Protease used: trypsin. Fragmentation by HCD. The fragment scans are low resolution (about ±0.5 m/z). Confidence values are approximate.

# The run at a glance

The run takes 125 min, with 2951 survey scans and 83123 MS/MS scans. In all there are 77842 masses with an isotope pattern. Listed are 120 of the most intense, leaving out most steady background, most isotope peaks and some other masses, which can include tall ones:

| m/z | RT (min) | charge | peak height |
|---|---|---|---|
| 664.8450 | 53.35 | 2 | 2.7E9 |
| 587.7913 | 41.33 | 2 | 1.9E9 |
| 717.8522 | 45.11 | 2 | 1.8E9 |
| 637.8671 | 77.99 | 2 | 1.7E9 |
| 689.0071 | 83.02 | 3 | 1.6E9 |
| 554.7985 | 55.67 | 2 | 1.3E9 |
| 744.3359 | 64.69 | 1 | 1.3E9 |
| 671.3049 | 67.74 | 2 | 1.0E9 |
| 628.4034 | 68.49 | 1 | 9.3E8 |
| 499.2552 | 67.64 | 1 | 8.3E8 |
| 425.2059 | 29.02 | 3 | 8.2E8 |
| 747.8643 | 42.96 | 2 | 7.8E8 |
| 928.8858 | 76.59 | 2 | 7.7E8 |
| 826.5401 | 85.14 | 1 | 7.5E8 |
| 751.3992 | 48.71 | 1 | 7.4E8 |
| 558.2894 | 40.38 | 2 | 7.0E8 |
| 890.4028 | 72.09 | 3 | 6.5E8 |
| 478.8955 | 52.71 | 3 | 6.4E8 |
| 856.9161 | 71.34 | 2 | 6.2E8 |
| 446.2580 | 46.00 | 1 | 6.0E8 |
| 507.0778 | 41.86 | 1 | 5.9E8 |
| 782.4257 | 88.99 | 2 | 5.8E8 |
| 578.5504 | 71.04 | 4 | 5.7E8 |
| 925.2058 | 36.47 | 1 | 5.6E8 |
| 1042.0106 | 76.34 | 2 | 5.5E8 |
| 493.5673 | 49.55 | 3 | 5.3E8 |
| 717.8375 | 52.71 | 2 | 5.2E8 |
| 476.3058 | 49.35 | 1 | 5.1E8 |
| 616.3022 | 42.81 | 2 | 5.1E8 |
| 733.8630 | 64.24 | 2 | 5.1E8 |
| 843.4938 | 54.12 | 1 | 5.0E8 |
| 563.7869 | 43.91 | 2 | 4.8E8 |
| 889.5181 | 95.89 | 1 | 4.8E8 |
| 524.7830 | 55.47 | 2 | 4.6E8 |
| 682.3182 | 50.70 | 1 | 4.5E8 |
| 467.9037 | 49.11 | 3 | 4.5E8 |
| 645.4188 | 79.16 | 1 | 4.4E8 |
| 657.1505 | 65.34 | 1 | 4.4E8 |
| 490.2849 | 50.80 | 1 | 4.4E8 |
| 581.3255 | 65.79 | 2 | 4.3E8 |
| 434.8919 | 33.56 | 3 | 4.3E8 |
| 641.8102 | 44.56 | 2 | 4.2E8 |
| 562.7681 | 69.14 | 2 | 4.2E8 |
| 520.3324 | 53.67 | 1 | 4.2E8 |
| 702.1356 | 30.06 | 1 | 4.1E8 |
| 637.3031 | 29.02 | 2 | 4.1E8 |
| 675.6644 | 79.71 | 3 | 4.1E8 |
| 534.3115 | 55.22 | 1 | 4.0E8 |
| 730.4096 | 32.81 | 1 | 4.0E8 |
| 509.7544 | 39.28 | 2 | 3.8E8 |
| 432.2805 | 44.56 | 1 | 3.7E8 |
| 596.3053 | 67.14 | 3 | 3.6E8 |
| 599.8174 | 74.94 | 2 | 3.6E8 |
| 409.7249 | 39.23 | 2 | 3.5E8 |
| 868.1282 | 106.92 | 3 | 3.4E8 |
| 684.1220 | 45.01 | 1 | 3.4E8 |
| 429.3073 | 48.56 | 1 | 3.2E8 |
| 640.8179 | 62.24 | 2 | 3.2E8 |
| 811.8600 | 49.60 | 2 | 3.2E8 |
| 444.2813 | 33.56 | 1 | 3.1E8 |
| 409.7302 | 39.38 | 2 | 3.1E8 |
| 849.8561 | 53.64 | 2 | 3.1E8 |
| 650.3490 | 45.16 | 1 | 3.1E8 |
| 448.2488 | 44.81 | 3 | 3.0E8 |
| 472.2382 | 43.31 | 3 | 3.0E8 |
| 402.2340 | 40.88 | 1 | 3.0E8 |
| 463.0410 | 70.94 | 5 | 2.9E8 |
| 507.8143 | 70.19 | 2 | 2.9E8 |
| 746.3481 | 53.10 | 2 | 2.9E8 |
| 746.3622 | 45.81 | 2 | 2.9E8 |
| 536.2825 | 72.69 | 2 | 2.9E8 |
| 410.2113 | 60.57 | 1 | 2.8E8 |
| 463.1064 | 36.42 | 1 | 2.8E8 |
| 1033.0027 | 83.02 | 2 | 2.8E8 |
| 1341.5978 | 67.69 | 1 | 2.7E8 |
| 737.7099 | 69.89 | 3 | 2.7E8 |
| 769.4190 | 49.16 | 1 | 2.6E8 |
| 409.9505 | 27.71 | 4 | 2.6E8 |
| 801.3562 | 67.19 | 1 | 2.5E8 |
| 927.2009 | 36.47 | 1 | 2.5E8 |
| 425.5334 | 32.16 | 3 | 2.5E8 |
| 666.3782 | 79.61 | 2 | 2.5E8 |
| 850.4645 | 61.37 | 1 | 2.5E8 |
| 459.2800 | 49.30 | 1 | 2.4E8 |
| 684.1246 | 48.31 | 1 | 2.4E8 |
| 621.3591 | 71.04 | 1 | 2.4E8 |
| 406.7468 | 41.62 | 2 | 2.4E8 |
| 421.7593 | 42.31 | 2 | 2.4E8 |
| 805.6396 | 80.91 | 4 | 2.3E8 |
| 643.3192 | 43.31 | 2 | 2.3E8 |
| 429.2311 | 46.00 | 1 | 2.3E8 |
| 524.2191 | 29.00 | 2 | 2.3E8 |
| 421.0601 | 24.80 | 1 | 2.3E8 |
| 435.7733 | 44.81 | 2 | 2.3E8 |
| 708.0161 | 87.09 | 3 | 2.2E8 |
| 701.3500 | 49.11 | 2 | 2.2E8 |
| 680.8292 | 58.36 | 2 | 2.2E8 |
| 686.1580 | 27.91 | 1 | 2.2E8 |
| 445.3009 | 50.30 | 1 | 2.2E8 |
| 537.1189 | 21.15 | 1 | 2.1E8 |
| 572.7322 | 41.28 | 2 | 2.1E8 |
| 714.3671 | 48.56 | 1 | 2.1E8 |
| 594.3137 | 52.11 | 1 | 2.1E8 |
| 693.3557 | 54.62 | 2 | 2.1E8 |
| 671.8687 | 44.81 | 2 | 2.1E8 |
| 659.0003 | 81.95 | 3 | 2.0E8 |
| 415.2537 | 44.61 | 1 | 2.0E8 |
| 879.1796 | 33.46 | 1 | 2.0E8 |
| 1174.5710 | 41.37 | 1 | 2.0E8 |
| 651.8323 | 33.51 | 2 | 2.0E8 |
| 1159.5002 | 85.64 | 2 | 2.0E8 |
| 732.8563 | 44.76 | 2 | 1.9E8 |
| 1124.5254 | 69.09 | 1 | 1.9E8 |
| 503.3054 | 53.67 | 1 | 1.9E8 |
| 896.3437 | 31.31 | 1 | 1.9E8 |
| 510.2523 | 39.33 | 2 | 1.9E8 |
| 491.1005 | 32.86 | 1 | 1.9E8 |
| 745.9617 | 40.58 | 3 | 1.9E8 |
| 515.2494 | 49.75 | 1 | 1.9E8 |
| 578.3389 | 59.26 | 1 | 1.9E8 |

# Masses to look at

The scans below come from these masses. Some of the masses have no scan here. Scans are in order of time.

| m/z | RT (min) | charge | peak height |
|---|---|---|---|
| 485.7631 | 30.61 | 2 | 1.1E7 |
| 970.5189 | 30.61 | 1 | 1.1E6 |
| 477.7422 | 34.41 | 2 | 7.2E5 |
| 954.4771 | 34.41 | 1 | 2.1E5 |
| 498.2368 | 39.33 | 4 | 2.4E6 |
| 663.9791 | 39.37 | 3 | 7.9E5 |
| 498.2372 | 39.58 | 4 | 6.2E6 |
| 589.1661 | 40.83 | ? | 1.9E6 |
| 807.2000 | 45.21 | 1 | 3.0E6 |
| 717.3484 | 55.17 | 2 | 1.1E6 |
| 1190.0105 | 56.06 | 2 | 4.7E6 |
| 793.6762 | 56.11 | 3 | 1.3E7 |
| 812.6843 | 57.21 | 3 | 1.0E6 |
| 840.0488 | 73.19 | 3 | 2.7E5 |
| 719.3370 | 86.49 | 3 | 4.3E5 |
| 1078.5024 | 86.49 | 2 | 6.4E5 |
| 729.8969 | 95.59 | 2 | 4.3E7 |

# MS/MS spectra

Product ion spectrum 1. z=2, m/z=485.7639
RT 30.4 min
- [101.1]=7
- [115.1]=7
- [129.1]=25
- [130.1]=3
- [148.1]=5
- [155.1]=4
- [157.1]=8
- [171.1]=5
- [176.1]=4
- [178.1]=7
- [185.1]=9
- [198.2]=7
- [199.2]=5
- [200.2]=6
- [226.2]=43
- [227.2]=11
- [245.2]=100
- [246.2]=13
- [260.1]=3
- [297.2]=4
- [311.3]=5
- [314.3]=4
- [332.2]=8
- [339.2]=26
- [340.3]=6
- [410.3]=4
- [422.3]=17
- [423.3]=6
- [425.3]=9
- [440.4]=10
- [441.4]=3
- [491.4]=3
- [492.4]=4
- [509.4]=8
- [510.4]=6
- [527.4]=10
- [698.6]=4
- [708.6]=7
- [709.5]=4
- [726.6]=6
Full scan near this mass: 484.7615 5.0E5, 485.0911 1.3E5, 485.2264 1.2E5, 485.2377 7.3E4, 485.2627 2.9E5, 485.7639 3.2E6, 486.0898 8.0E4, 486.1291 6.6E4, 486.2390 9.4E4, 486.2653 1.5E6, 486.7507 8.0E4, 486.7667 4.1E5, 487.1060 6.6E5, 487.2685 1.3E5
First choice: KAPQLTSPE
P(correct): 99%
Next best: nothing close
Fragment ions:
- 101.1: a1
- 148.1: y1
- 200.2: b2
- 245.2: y2
- 297.2: b3
- 314.3: y3-H2O
- 332.2: y3
- 425.3: b4
- 708.6: b7-H2O
- 726.6: b7

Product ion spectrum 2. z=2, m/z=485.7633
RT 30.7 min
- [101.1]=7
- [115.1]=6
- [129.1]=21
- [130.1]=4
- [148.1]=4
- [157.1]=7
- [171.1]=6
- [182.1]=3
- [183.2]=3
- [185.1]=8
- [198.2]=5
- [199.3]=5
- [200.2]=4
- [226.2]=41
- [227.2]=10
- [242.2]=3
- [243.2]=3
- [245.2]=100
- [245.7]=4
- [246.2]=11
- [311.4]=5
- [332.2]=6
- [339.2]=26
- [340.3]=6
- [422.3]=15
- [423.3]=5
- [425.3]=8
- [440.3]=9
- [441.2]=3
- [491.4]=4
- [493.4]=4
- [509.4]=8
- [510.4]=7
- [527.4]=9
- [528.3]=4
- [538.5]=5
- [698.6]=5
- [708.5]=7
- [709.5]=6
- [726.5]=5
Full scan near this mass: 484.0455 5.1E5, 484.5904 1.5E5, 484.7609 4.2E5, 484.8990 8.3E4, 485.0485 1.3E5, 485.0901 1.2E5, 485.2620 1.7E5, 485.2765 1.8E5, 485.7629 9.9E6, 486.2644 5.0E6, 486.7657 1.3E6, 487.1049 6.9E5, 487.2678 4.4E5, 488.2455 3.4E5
The same precursor as scan 1 and at about the same time. Shared peaks include that scan's b4, b7, y1, y2 and y3.
First choice: KAPQLTSPE
P(correct): 99%
Next best: nothing close
Fragment ions:
- 101.1: a1
- 148.1: y1
- 182.1: b2-H2O
- 183.2: b2-NH3
- 245.2: y2
- 332.2: y3
- 425.3: b4
- 538.5: b5
- 708.5: b7-H2O
- 726.5: b7

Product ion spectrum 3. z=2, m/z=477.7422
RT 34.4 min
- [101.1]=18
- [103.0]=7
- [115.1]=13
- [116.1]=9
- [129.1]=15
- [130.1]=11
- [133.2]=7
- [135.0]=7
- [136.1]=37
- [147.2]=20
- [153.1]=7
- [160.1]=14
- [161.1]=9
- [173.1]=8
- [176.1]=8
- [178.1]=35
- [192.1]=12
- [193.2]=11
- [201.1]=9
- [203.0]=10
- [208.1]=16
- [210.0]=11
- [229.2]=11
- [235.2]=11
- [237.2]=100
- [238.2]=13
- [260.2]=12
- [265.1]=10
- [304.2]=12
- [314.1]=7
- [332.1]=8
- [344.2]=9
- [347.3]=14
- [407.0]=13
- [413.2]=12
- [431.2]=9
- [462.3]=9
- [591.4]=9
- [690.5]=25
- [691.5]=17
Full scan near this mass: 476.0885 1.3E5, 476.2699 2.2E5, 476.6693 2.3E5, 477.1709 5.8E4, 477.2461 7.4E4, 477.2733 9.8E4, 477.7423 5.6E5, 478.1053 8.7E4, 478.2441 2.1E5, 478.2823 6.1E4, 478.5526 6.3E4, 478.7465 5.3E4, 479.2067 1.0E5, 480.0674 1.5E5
First choice: TYVEDSIK
P(correct): 99%
Next best: nothing close
Fragment ions:
- 129.1: y1-H2O
- 136.1: Imm-Y
- 147.2: y1
- 237.2: a2
- 260.2: y2
- 265.1: b2
- 347.3: y3
- 462.3: y4
- 591.4: y5
- 690.5: y6

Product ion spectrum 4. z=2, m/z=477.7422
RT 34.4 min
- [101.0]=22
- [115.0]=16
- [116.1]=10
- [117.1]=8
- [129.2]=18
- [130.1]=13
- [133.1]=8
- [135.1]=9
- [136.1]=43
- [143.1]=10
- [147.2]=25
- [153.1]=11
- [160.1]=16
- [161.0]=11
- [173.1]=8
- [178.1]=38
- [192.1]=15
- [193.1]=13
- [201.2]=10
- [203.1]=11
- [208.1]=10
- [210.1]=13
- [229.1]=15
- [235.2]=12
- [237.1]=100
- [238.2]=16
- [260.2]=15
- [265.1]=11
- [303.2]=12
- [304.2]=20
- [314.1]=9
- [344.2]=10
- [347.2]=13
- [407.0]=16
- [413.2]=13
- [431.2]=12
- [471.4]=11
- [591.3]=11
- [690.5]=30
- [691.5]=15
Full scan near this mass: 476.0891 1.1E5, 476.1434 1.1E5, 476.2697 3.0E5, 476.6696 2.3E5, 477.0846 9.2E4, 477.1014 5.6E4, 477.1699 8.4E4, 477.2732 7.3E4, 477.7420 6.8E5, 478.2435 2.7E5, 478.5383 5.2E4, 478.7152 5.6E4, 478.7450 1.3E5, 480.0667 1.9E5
The same precursor as scan 3 and at about the same time. Shared peaks include scan 3's b2, y1, y2, y3, y5 and y6.
First choice: TYVEDSIK
P(correct): 99%
Next best: nothing close
Fragment ions:
- 129.2: y1-H2O
- 136.1: Imm-Y
- 147.2: y1
- 237.1: a2
- 260.2: y2
- 265.1: b2
- 347.2: y3
- 591.3: y5
- 690.5: y6
- 691.5: y6 13C

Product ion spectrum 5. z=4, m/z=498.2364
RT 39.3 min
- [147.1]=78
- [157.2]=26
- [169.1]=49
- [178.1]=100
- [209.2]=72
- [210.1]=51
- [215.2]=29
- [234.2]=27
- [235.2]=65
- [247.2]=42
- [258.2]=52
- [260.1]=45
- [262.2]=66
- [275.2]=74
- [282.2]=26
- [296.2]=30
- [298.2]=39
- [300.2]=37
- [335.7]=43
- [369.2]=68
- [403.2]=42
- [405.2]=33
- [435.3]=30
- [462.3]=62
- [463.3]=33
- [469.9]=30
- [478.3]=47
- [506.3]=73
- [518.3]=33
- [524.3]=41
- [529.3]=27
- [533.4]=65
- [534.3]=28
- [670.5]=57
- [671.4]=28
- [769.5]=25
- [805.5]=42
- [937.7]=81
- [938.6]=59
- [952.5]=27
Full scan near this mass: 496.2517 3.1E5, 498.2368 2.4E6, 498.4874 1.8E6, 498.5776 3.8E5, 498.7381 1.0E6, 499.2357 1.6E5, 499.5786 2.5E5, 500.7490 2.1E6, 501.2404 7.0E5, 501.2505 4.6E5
First choice: AC(cam)HHPSDFTPAVHASLDK
P(correct): 99%
Next best: nothing close
Fragment ions:
- 147.1: y1
- 215.2: b2-NH3
- 262.2: y2
- 335.7: y6²⁺
- 369.2: b3
- 403.2: b7²⁺
- 462.3: y4
- 506.3: b4
- 533.4: y5
- 534.3: y5 13C
- 670.5: y6
- 671.4: y6 13C
- 769.5: y7
- 805.5: b7
- 937.7: y9
- 938.6: y9 13C
- 952.5: b8

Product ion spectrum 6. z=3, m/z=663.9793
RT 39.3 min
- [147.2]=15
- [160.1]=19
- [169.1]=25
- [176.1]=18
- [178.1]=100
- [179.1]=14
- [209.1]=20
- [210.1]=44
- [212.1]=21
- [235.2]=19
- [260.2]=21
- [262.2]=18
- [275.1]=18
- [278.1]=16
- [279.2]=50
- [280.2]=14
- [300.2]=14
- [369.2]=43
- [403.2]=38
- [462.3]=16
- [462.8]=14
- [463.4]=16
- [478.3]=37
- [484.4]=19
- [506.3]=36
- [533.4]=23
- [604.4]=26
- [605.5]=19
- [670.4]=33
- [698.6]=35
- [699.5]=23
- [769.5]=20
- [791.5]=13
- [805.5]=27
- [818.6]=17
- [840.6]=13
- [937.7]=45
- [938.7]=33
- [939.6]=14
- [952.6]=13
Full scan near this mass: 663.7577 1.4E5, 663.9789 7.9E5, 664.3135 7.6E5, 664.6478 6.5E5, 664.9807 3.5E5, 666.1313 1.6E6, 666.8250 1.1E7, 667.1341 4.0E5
The same neutral mass as scan 5, at another charge and at about the same time. Shared peaks include that scan's b8, y1, y2, y4, y5, y6, y7 and y9.
First choice: AC(cam)HHPSDFTPAVHASLDK
P(correct): 99%
Next best: nothing close
Fragment ions:
- 147.2: y1
- 262.2: y2
- 369.2: b3
- 403.2: b7²⁺
- 462.3: y4
- 463.4: y13³⁺
- 478.3: a4
- 506.3: b4
- 533.4: y5
- 670.4: y6
- 769.5: y7
- 805.5: b7
- 840.6: y8
- 937.7: y9
- 938.7: y9 13C
- 952.6: b8

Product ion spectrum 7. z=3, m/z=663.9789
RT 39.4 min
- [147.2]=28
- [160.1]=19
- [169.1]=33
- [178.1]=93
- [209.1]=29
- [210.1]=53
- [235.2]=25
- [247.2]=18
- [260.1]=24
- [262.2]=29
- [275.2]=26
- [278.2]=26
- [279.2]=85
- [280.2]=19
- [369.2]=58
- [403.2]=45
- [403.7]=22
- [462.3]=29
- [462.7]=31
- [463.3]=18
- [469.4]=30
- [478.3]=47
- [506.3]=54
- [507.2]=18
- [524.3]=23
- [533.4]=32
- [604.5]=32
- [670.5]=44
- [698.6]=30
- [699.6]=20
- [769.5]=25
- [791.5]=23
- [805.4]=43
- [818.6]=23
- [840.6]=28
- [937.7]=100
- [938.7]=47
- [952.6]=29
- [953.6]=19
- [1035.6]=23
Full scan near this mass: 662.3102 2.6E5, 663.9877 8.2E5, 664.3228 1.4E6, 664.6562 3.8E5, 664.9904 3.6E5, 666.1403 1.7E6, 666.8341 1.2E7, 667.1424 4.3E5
Same precursor as scan 6 and at about the same time. Shared peaks include that scan's y1, y2, y4, y5, y6, y7, y8 and y9.
First choice: AC(cam)HHPSDFTPAVHASLDK
P(correct): 99%
Next best: nothing close
Fragment ions:
- 147.2: y1
- 262.2: y2
- 369.2: b3
- 403.2: b7²⁺
- 462.3: y4
- 469.4: y9²⁺
- 506.3: b4
- 507.2: b4 13C
- 533.4: y5
- 670.5: y6
- 769.5: y7
- 805.4: b7
- 840.6: y8
- 937.7: y9
- 938.7: y9 13C
- 952.6: b8
- 953.6: b8 13C
- 1035.6: b9-H2O

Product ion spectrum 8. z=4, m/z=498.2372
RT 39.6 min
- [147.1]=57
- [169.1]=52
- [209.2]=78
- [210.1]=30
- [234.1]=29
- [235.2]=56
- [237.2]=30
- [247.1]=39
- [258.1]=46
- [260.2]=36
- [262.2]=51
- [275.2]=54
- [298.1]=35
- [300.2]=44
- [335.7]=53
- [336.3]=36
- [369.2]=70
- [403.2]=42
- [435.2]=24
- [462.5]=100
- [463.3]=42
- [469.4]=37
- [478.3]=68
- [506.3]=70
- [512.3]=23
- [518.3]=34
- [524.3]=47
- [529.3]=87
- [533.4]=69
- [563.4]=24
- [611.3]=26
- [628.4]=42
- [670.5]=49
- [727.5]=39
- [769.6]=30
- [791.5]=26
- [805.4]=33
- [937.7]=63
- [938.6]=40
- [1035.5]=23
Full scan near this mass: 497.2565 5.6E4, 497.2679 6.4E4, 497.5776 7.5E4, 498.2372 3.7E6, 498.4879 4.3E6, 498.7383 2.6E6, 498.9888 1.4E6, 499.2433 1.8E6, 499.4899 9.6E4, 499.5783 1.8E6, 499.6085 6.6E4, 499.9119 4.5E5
The same precursor as scan 5 and at about the same time. Recurring here: scan 5's y1, y2, y4, y5, y6, y6²⁺, y7 and y9.
First choice: AC(cam)HHPSDFTPAVHASLDK
P(correct): 99%
Next best: nothing close
Fragment ions:
- 147.1: y1
- 262.2: y2
- 335.7: y6²⁺
- 369.2: b3
- 403.2: b7²⁺
- 435.2: b12-H2O³⁺
- 462.5: y4
- 463.3: y4 13C
- 469.4: y9²⁺
- 506.3: b4
- 533.4: y5
- 611.3: b11²⁺
- 670.5: y6
- 769.6: y7
- 805.4: b7
- 937.7: y9
- 938.6: y9 13C
- 1035.5: b9-H2O

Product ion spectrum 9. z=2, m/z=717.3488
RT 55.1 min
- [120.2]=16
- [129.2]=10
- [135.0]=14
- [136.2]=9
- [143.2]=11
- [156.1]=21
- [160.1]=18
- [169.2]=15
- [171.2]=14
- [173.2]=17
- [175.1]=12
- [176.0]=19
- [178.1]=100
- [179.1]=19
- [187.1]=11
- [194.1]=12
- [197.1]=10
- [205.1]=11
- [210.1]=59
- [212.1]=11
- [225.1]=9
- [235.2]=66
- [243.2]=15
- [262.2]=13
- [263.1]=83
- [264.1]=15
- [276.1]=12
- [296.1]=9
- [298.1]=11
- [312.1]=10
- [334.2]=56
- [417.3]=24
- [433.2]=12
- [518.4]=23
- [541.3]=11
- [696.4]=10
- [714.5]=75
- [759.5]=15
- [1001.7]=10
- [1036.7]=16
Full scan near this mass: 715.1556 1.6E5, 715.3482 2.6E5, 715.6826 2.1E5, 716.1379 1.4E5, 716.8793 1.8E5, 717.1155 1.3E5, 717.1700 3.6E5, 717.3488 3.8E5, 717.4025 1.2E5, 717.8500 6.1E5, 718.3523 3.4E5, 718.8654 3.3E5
First choice: DFAVSTVPVTSSSH
P(correct): 99%
Next best: nothing close
Fragment ions:
- 120.2: Imm-F
- 156.1: y1
- 225.1: y2-H2O
- 235.2: a2
- 243.2: y2
- 263.1: b2
- 312.1: y3-H2O
- 334.2: b3
- 417.3: y4
- 433.2: b4
- 518.4: y5
- 714.5: y7

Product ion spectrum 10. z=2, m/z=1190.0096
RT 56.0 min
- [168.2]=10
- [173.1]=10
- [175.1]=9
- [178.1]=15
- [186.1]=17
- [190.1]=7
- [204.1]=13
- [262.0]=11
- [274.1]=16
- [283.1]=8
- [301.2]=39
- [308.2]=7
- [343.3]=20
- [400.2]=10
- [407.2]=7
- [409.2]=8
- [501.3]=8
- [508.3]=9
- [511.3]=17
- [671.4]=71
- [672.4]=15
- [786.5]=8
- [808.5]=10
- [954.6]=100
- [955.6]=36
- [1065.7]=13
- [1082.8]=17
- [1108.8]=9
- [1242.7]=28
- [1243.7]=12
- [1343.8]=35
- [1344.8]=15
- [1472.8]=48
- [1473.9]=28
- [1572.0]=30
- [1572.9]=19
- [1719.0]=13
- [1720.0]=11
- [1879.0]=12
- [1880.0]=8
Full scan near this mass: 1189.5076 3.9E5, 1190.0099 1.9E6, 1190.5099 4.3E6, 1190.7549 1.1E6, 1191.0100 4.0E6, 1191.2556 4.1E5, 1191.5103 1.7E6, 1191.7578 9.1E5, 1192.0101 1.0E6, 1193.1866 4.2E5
First choice: DGQVTC(cam)FVETC(cam)QPADC(cam)PAPAR
P(correct): 99%
Next best: nothing close
Fragment ions:
- 173.1: b2
- 175.1: y1
- 283.1: b3-H2O
- 301.2: b3
- 343.3: y3
- 400.2: b4
- 501.3: b5
- 511.3: y5
- 671.4: y6
- 672.4: y6 13C
- 786.5: y7
- 808.5: b7
- 954.6: y9
- 955.6: y9 13C
- 1065.7: y10-NH3
- 1082.8: y10
- 1242.7: y11
- 1243.7: y11 13C
- 1343.8: y12
- 1344.8: y12 13C
- 1472.8: y13
- 1473.9: y13 13C
- 1572.0: y14
- 1572.9: y14 13C
- 1719.0: y15
- 1720.0: y15 13C
- 1879.0: y16
- 1880.0: y16 13C

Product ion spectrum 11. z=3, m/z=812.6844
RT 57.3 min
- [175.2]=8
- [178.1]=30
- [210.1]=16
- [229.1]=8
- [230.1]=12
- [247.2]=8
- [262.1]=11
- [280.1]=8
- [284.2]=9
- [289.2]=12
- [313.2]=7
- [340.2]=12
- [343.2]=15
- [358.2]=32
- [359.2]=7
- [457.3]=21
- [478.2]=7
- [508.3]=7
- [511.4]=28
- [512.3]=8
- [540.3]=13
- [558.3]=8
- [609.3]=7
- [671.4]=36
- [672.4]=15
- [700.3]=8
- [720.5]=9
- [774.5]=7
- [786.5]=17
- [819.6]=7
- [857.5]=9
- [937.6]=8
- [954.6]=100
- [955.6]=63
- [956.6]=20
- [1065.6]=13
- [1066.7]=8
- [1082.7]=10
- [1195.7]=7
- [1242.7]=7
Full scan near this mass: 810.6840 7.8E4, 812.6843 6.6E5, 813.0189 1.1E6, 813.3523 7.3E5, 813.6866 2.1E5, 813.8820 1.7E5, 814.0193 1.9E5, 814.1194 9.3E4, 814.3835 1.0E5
Compared with scan 10, the neutral mass is about 57.03 Da heavier. Recurring here: scan 10's y1, y3, y5, y6, y7, y9, y10 and y11. Moved by the same mass: scan 10's b2 to 230.1, b3 to 358.2, b4 to 457.3, b5 to 558.3.
First choice: (cam)-DGQVTC(cam)FVETC(cam)QPADC(cam)PAPAR
P(correct): 60%
Next best: D(cam)GQVTC(cam)FVETC(cam)QPADC(cam)PAPAR (15%)
The fragments leave the site open.
Fragment ions, assuming the first:
- 175.2: y1
- 230.1: b2
- 340.2: b3-H2O
- 343.2: y3
- 358.2: b3
- 359.2: b3 13C
- 457.3: b4
- 478.2: y9²⁺
- 511.4: y5
- 512.3: y5 13C
- 540.3: b5-H2O
- 558.3: b5
- 671.4: y6
- 700.3: b6-H2O
- 786.5: y7
- 857.5: y8
- 937.6: y9-NH3
- 954.6: y9
- 955.6: y9 13C
- 1065.6: a9 or y10-NH3
- 1082.7: y10
- 1242.7: y11

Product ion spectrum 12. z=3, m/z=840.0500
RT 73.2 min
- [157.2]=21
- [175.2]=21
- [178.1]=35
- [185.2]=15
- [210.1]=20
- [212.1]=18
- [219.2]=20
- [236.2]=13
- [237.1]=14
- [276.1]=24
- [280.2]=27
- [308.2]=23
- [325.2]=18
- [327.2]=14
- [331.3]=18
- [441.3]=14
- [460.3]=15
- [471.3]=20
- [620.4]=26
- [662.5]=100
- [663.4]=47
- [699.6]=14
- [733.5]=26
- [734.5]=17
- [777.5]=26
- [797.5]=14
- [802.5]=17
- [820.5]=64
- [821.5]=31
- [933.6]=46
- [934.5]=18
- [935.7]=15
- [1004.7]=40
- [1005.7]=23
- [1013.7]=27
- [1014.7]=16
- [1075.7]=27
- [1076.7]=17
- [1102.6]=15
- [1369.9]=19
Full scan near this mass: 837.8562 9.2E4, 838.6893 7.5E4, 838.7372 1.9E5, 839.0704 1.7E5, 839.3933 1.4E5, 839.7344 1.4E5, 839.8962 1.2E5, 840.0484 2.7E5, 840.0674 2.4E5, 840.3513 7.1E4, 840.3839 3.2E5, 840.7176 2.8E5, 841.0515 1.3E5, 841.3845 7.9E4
First choice: C(cam)FYSGTVNGDPSSAAALSLC(cam)EGVR
P(correct): 90%
Next best: nothing close
Fragment ions:
- 157.2: y1-H2O
- 175.2: y1
- 236.2: b3²⁺
- 280.2: a2
- 308.2: b2
- 331.3: y3
- 460.3: y4
- 471.3: b3
- 620.4: y5
- 733.5: y6
- 802.5: y7-H2O
- 820.5: y7
- 821.5: y7 13C
- 933.6: y8
- 934.5: y8 13C
- 1004.7: y9
- 1005.7: y9 13C
- 1075.7: y10
- 1076.7: y10 13C

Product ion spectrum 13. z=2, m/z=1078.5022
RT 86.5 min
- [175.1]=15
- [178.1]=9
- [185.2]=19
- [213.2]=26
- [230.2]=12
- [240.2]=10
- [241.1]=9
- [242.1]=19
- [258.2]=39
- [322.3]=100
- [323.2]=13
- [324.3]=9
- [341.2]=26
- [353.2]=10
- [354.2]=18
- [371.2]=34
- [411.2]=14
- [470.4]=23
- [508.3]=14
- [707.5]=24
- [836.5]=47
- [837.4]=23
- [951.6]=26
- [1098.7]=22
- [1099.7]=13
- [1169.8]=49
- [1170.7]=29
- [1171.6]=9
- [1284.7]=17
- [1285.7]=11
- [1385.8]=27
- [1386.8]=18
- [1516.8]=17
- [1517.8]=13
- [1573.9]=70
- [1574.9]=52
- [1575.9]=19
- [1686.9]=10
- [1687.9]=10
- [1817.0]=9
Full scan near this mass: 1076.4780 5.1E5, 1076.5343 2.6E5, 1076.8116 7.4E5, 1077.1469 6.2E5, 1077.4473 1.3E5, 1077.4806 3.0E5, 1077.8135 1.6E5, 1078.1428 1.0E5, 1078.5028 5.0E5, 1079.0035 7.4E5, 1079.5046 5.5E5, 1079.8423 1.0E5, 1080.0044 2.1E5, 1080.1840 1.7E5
First choice: VLQELGMTDAFDEAQADFR
P(correct): 99%
Next best: nothing close
Fragment ions:
- 175.1: y1
- 185.2: a2
- 213.2: b2
- 322.3: y2
- 341.2: b3
- 470.4: b4
- 508.3: y4
- 707.5: y6
- 836.5: y7
- 837.4: y7 13C
- 951.6: y8
- 1098.7: y9
- 1099.7: y9 13C
- 1169.8: y10
- 1170.7: y10 13C
- 1284.7: y11
- 1285.7: y11 13C
- 1385.8: y12
- 1386.8: y12 13C
- 1516.8: y13
- 1517.8: y13 13C
- 1573.9: y14
- 1574.9: y14 13C
- 1686.9: y15
- 1687.9: y15 13C
- 1817.0: b17-H2O

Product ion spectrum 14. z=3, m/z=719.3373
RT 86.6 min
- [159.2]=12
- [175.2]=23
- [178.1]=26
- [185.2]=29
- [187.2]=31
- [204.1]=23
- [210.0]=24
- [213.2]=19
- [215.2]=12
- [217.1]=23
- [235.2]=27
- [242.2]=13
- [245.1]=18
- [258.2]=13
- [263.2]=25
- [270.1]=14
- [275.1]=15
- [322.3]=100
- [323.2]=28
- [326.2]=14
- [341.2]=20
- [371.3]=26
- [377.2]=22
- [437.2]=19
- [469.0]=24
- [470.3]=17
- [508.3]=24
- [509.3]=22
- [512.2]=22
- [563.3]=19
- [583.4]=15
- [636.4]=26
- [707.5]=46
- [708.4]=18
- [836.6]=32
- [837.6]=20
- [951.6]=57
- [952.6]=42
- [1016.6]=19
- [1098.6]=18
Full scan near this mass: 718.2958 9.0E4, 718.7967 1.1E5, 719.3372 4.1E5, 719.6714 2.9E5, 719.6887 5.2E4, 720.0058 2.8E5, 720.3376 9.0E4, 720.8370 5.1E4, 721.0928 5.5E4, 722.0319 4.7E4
Same neutral mass as scan 13, in a different charge state and at about the same time. The peaks in common include scan 13's b4, y1, y2, y4, y6, y7, y8 and y9.
First choice: VLQELGMTDAFDEAQADFR
P(correct): 99%
Next best: nothing close
Fragment ions:
- 175.2: y1
- 185.2: a2
- 213.2: b2
- 322.3: y2
- 341.2: b3
- 437.2: y3
- 470.3: b4
- 508.3: y4
- 583.4: b5
- 636.4: y5
- 707.5: y6
- 708.4: y6 13C
- 836.6: y7
- 837.6: y7 13C
- 951.6: y8
- 952.6: y8 13C
- 1098.6: y9

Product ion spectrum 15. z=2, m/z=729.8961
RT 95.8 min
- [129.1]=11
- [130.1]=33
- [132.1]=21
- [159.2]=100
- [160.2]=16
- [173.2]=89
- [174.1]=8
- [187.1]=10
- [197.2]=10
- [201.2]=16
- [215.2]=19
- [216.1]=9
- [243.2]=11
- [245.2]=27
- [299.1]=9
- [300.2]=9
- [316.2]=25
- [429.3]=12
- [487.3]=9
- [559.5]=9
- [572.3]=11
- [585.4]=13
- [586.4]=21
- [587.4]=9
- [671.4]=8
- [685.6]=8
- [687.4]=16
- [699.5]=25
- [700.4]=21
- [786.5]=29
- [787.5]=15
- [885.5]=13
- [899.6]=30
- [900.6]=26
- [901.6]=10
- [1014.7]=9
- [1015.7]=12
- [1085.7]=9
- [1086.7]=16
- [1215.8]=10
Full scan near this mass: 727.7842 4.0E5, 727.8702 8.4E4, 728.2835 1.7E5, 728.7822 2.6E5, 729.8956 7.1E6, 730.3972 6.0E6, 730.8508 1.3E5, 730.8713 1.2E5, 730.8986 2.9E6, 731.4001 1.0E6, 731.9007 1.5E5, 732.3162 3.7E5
First choice: TVGGKEDVIWELL
P(correct): 99%
Next best: nothing close
Fragment ions:
- 132.1: y1
- 159.2: Imm-W
- 173.2: a2
- 201.2: b2
- 245.2: y2
- 572.3: b6
- 687.4: b7
- 786.5: b8
- 787.5: b8 13C
- 899.6: b9
- 1085.7: b10

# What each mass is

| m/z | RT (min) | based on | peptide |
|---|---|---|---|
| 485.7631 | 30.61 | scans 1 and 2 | KAPQLTSPE |
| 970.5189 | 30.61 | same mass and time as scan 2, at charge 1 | KAPQLTSPE |
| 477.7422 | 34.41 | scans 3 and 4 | TYVEDSIK |
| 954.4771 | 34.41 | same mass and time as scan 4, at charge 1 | TYVEDSIK |
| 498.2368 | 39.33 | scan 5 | AC(cam)HHPSDFTPAVHASLDK |
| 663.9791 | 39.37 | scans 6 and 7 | AC(cam)HHPSDFTPAVHASLDK |
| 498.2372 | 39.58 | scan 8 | AC(cam)HHPSDFTPAVHASLDK |
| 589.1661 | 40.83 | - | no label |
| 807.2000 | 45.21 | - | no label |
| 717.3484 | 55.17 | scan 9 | DFAVSTVPVTSSSH |
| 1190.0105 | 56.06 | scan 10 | DGQVTC(cam)FVETC(cam)QPADC(cam)PAPAR |
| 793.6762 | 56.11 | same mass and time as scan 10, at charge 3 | DGQVTC(cam)FVETC(cam)QPADC(cam)PAPAR |
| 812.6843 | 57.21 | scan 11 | (cam)-DGQVTC(cam)FVETC(cam)QPADC(cam)PAPAR (uncertain) |
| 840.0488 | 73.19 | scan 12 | C(cam)FYSGTVNGDPSSAAALSLC(cam)EGVR |
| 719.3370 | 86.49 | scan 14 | VLQELGMTDAFDEAQADFR |
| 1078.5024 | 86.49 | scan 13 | VLQELGMTDAFDEAQADFR |
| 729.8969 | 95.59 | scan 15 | TVGGKEDVIWELL |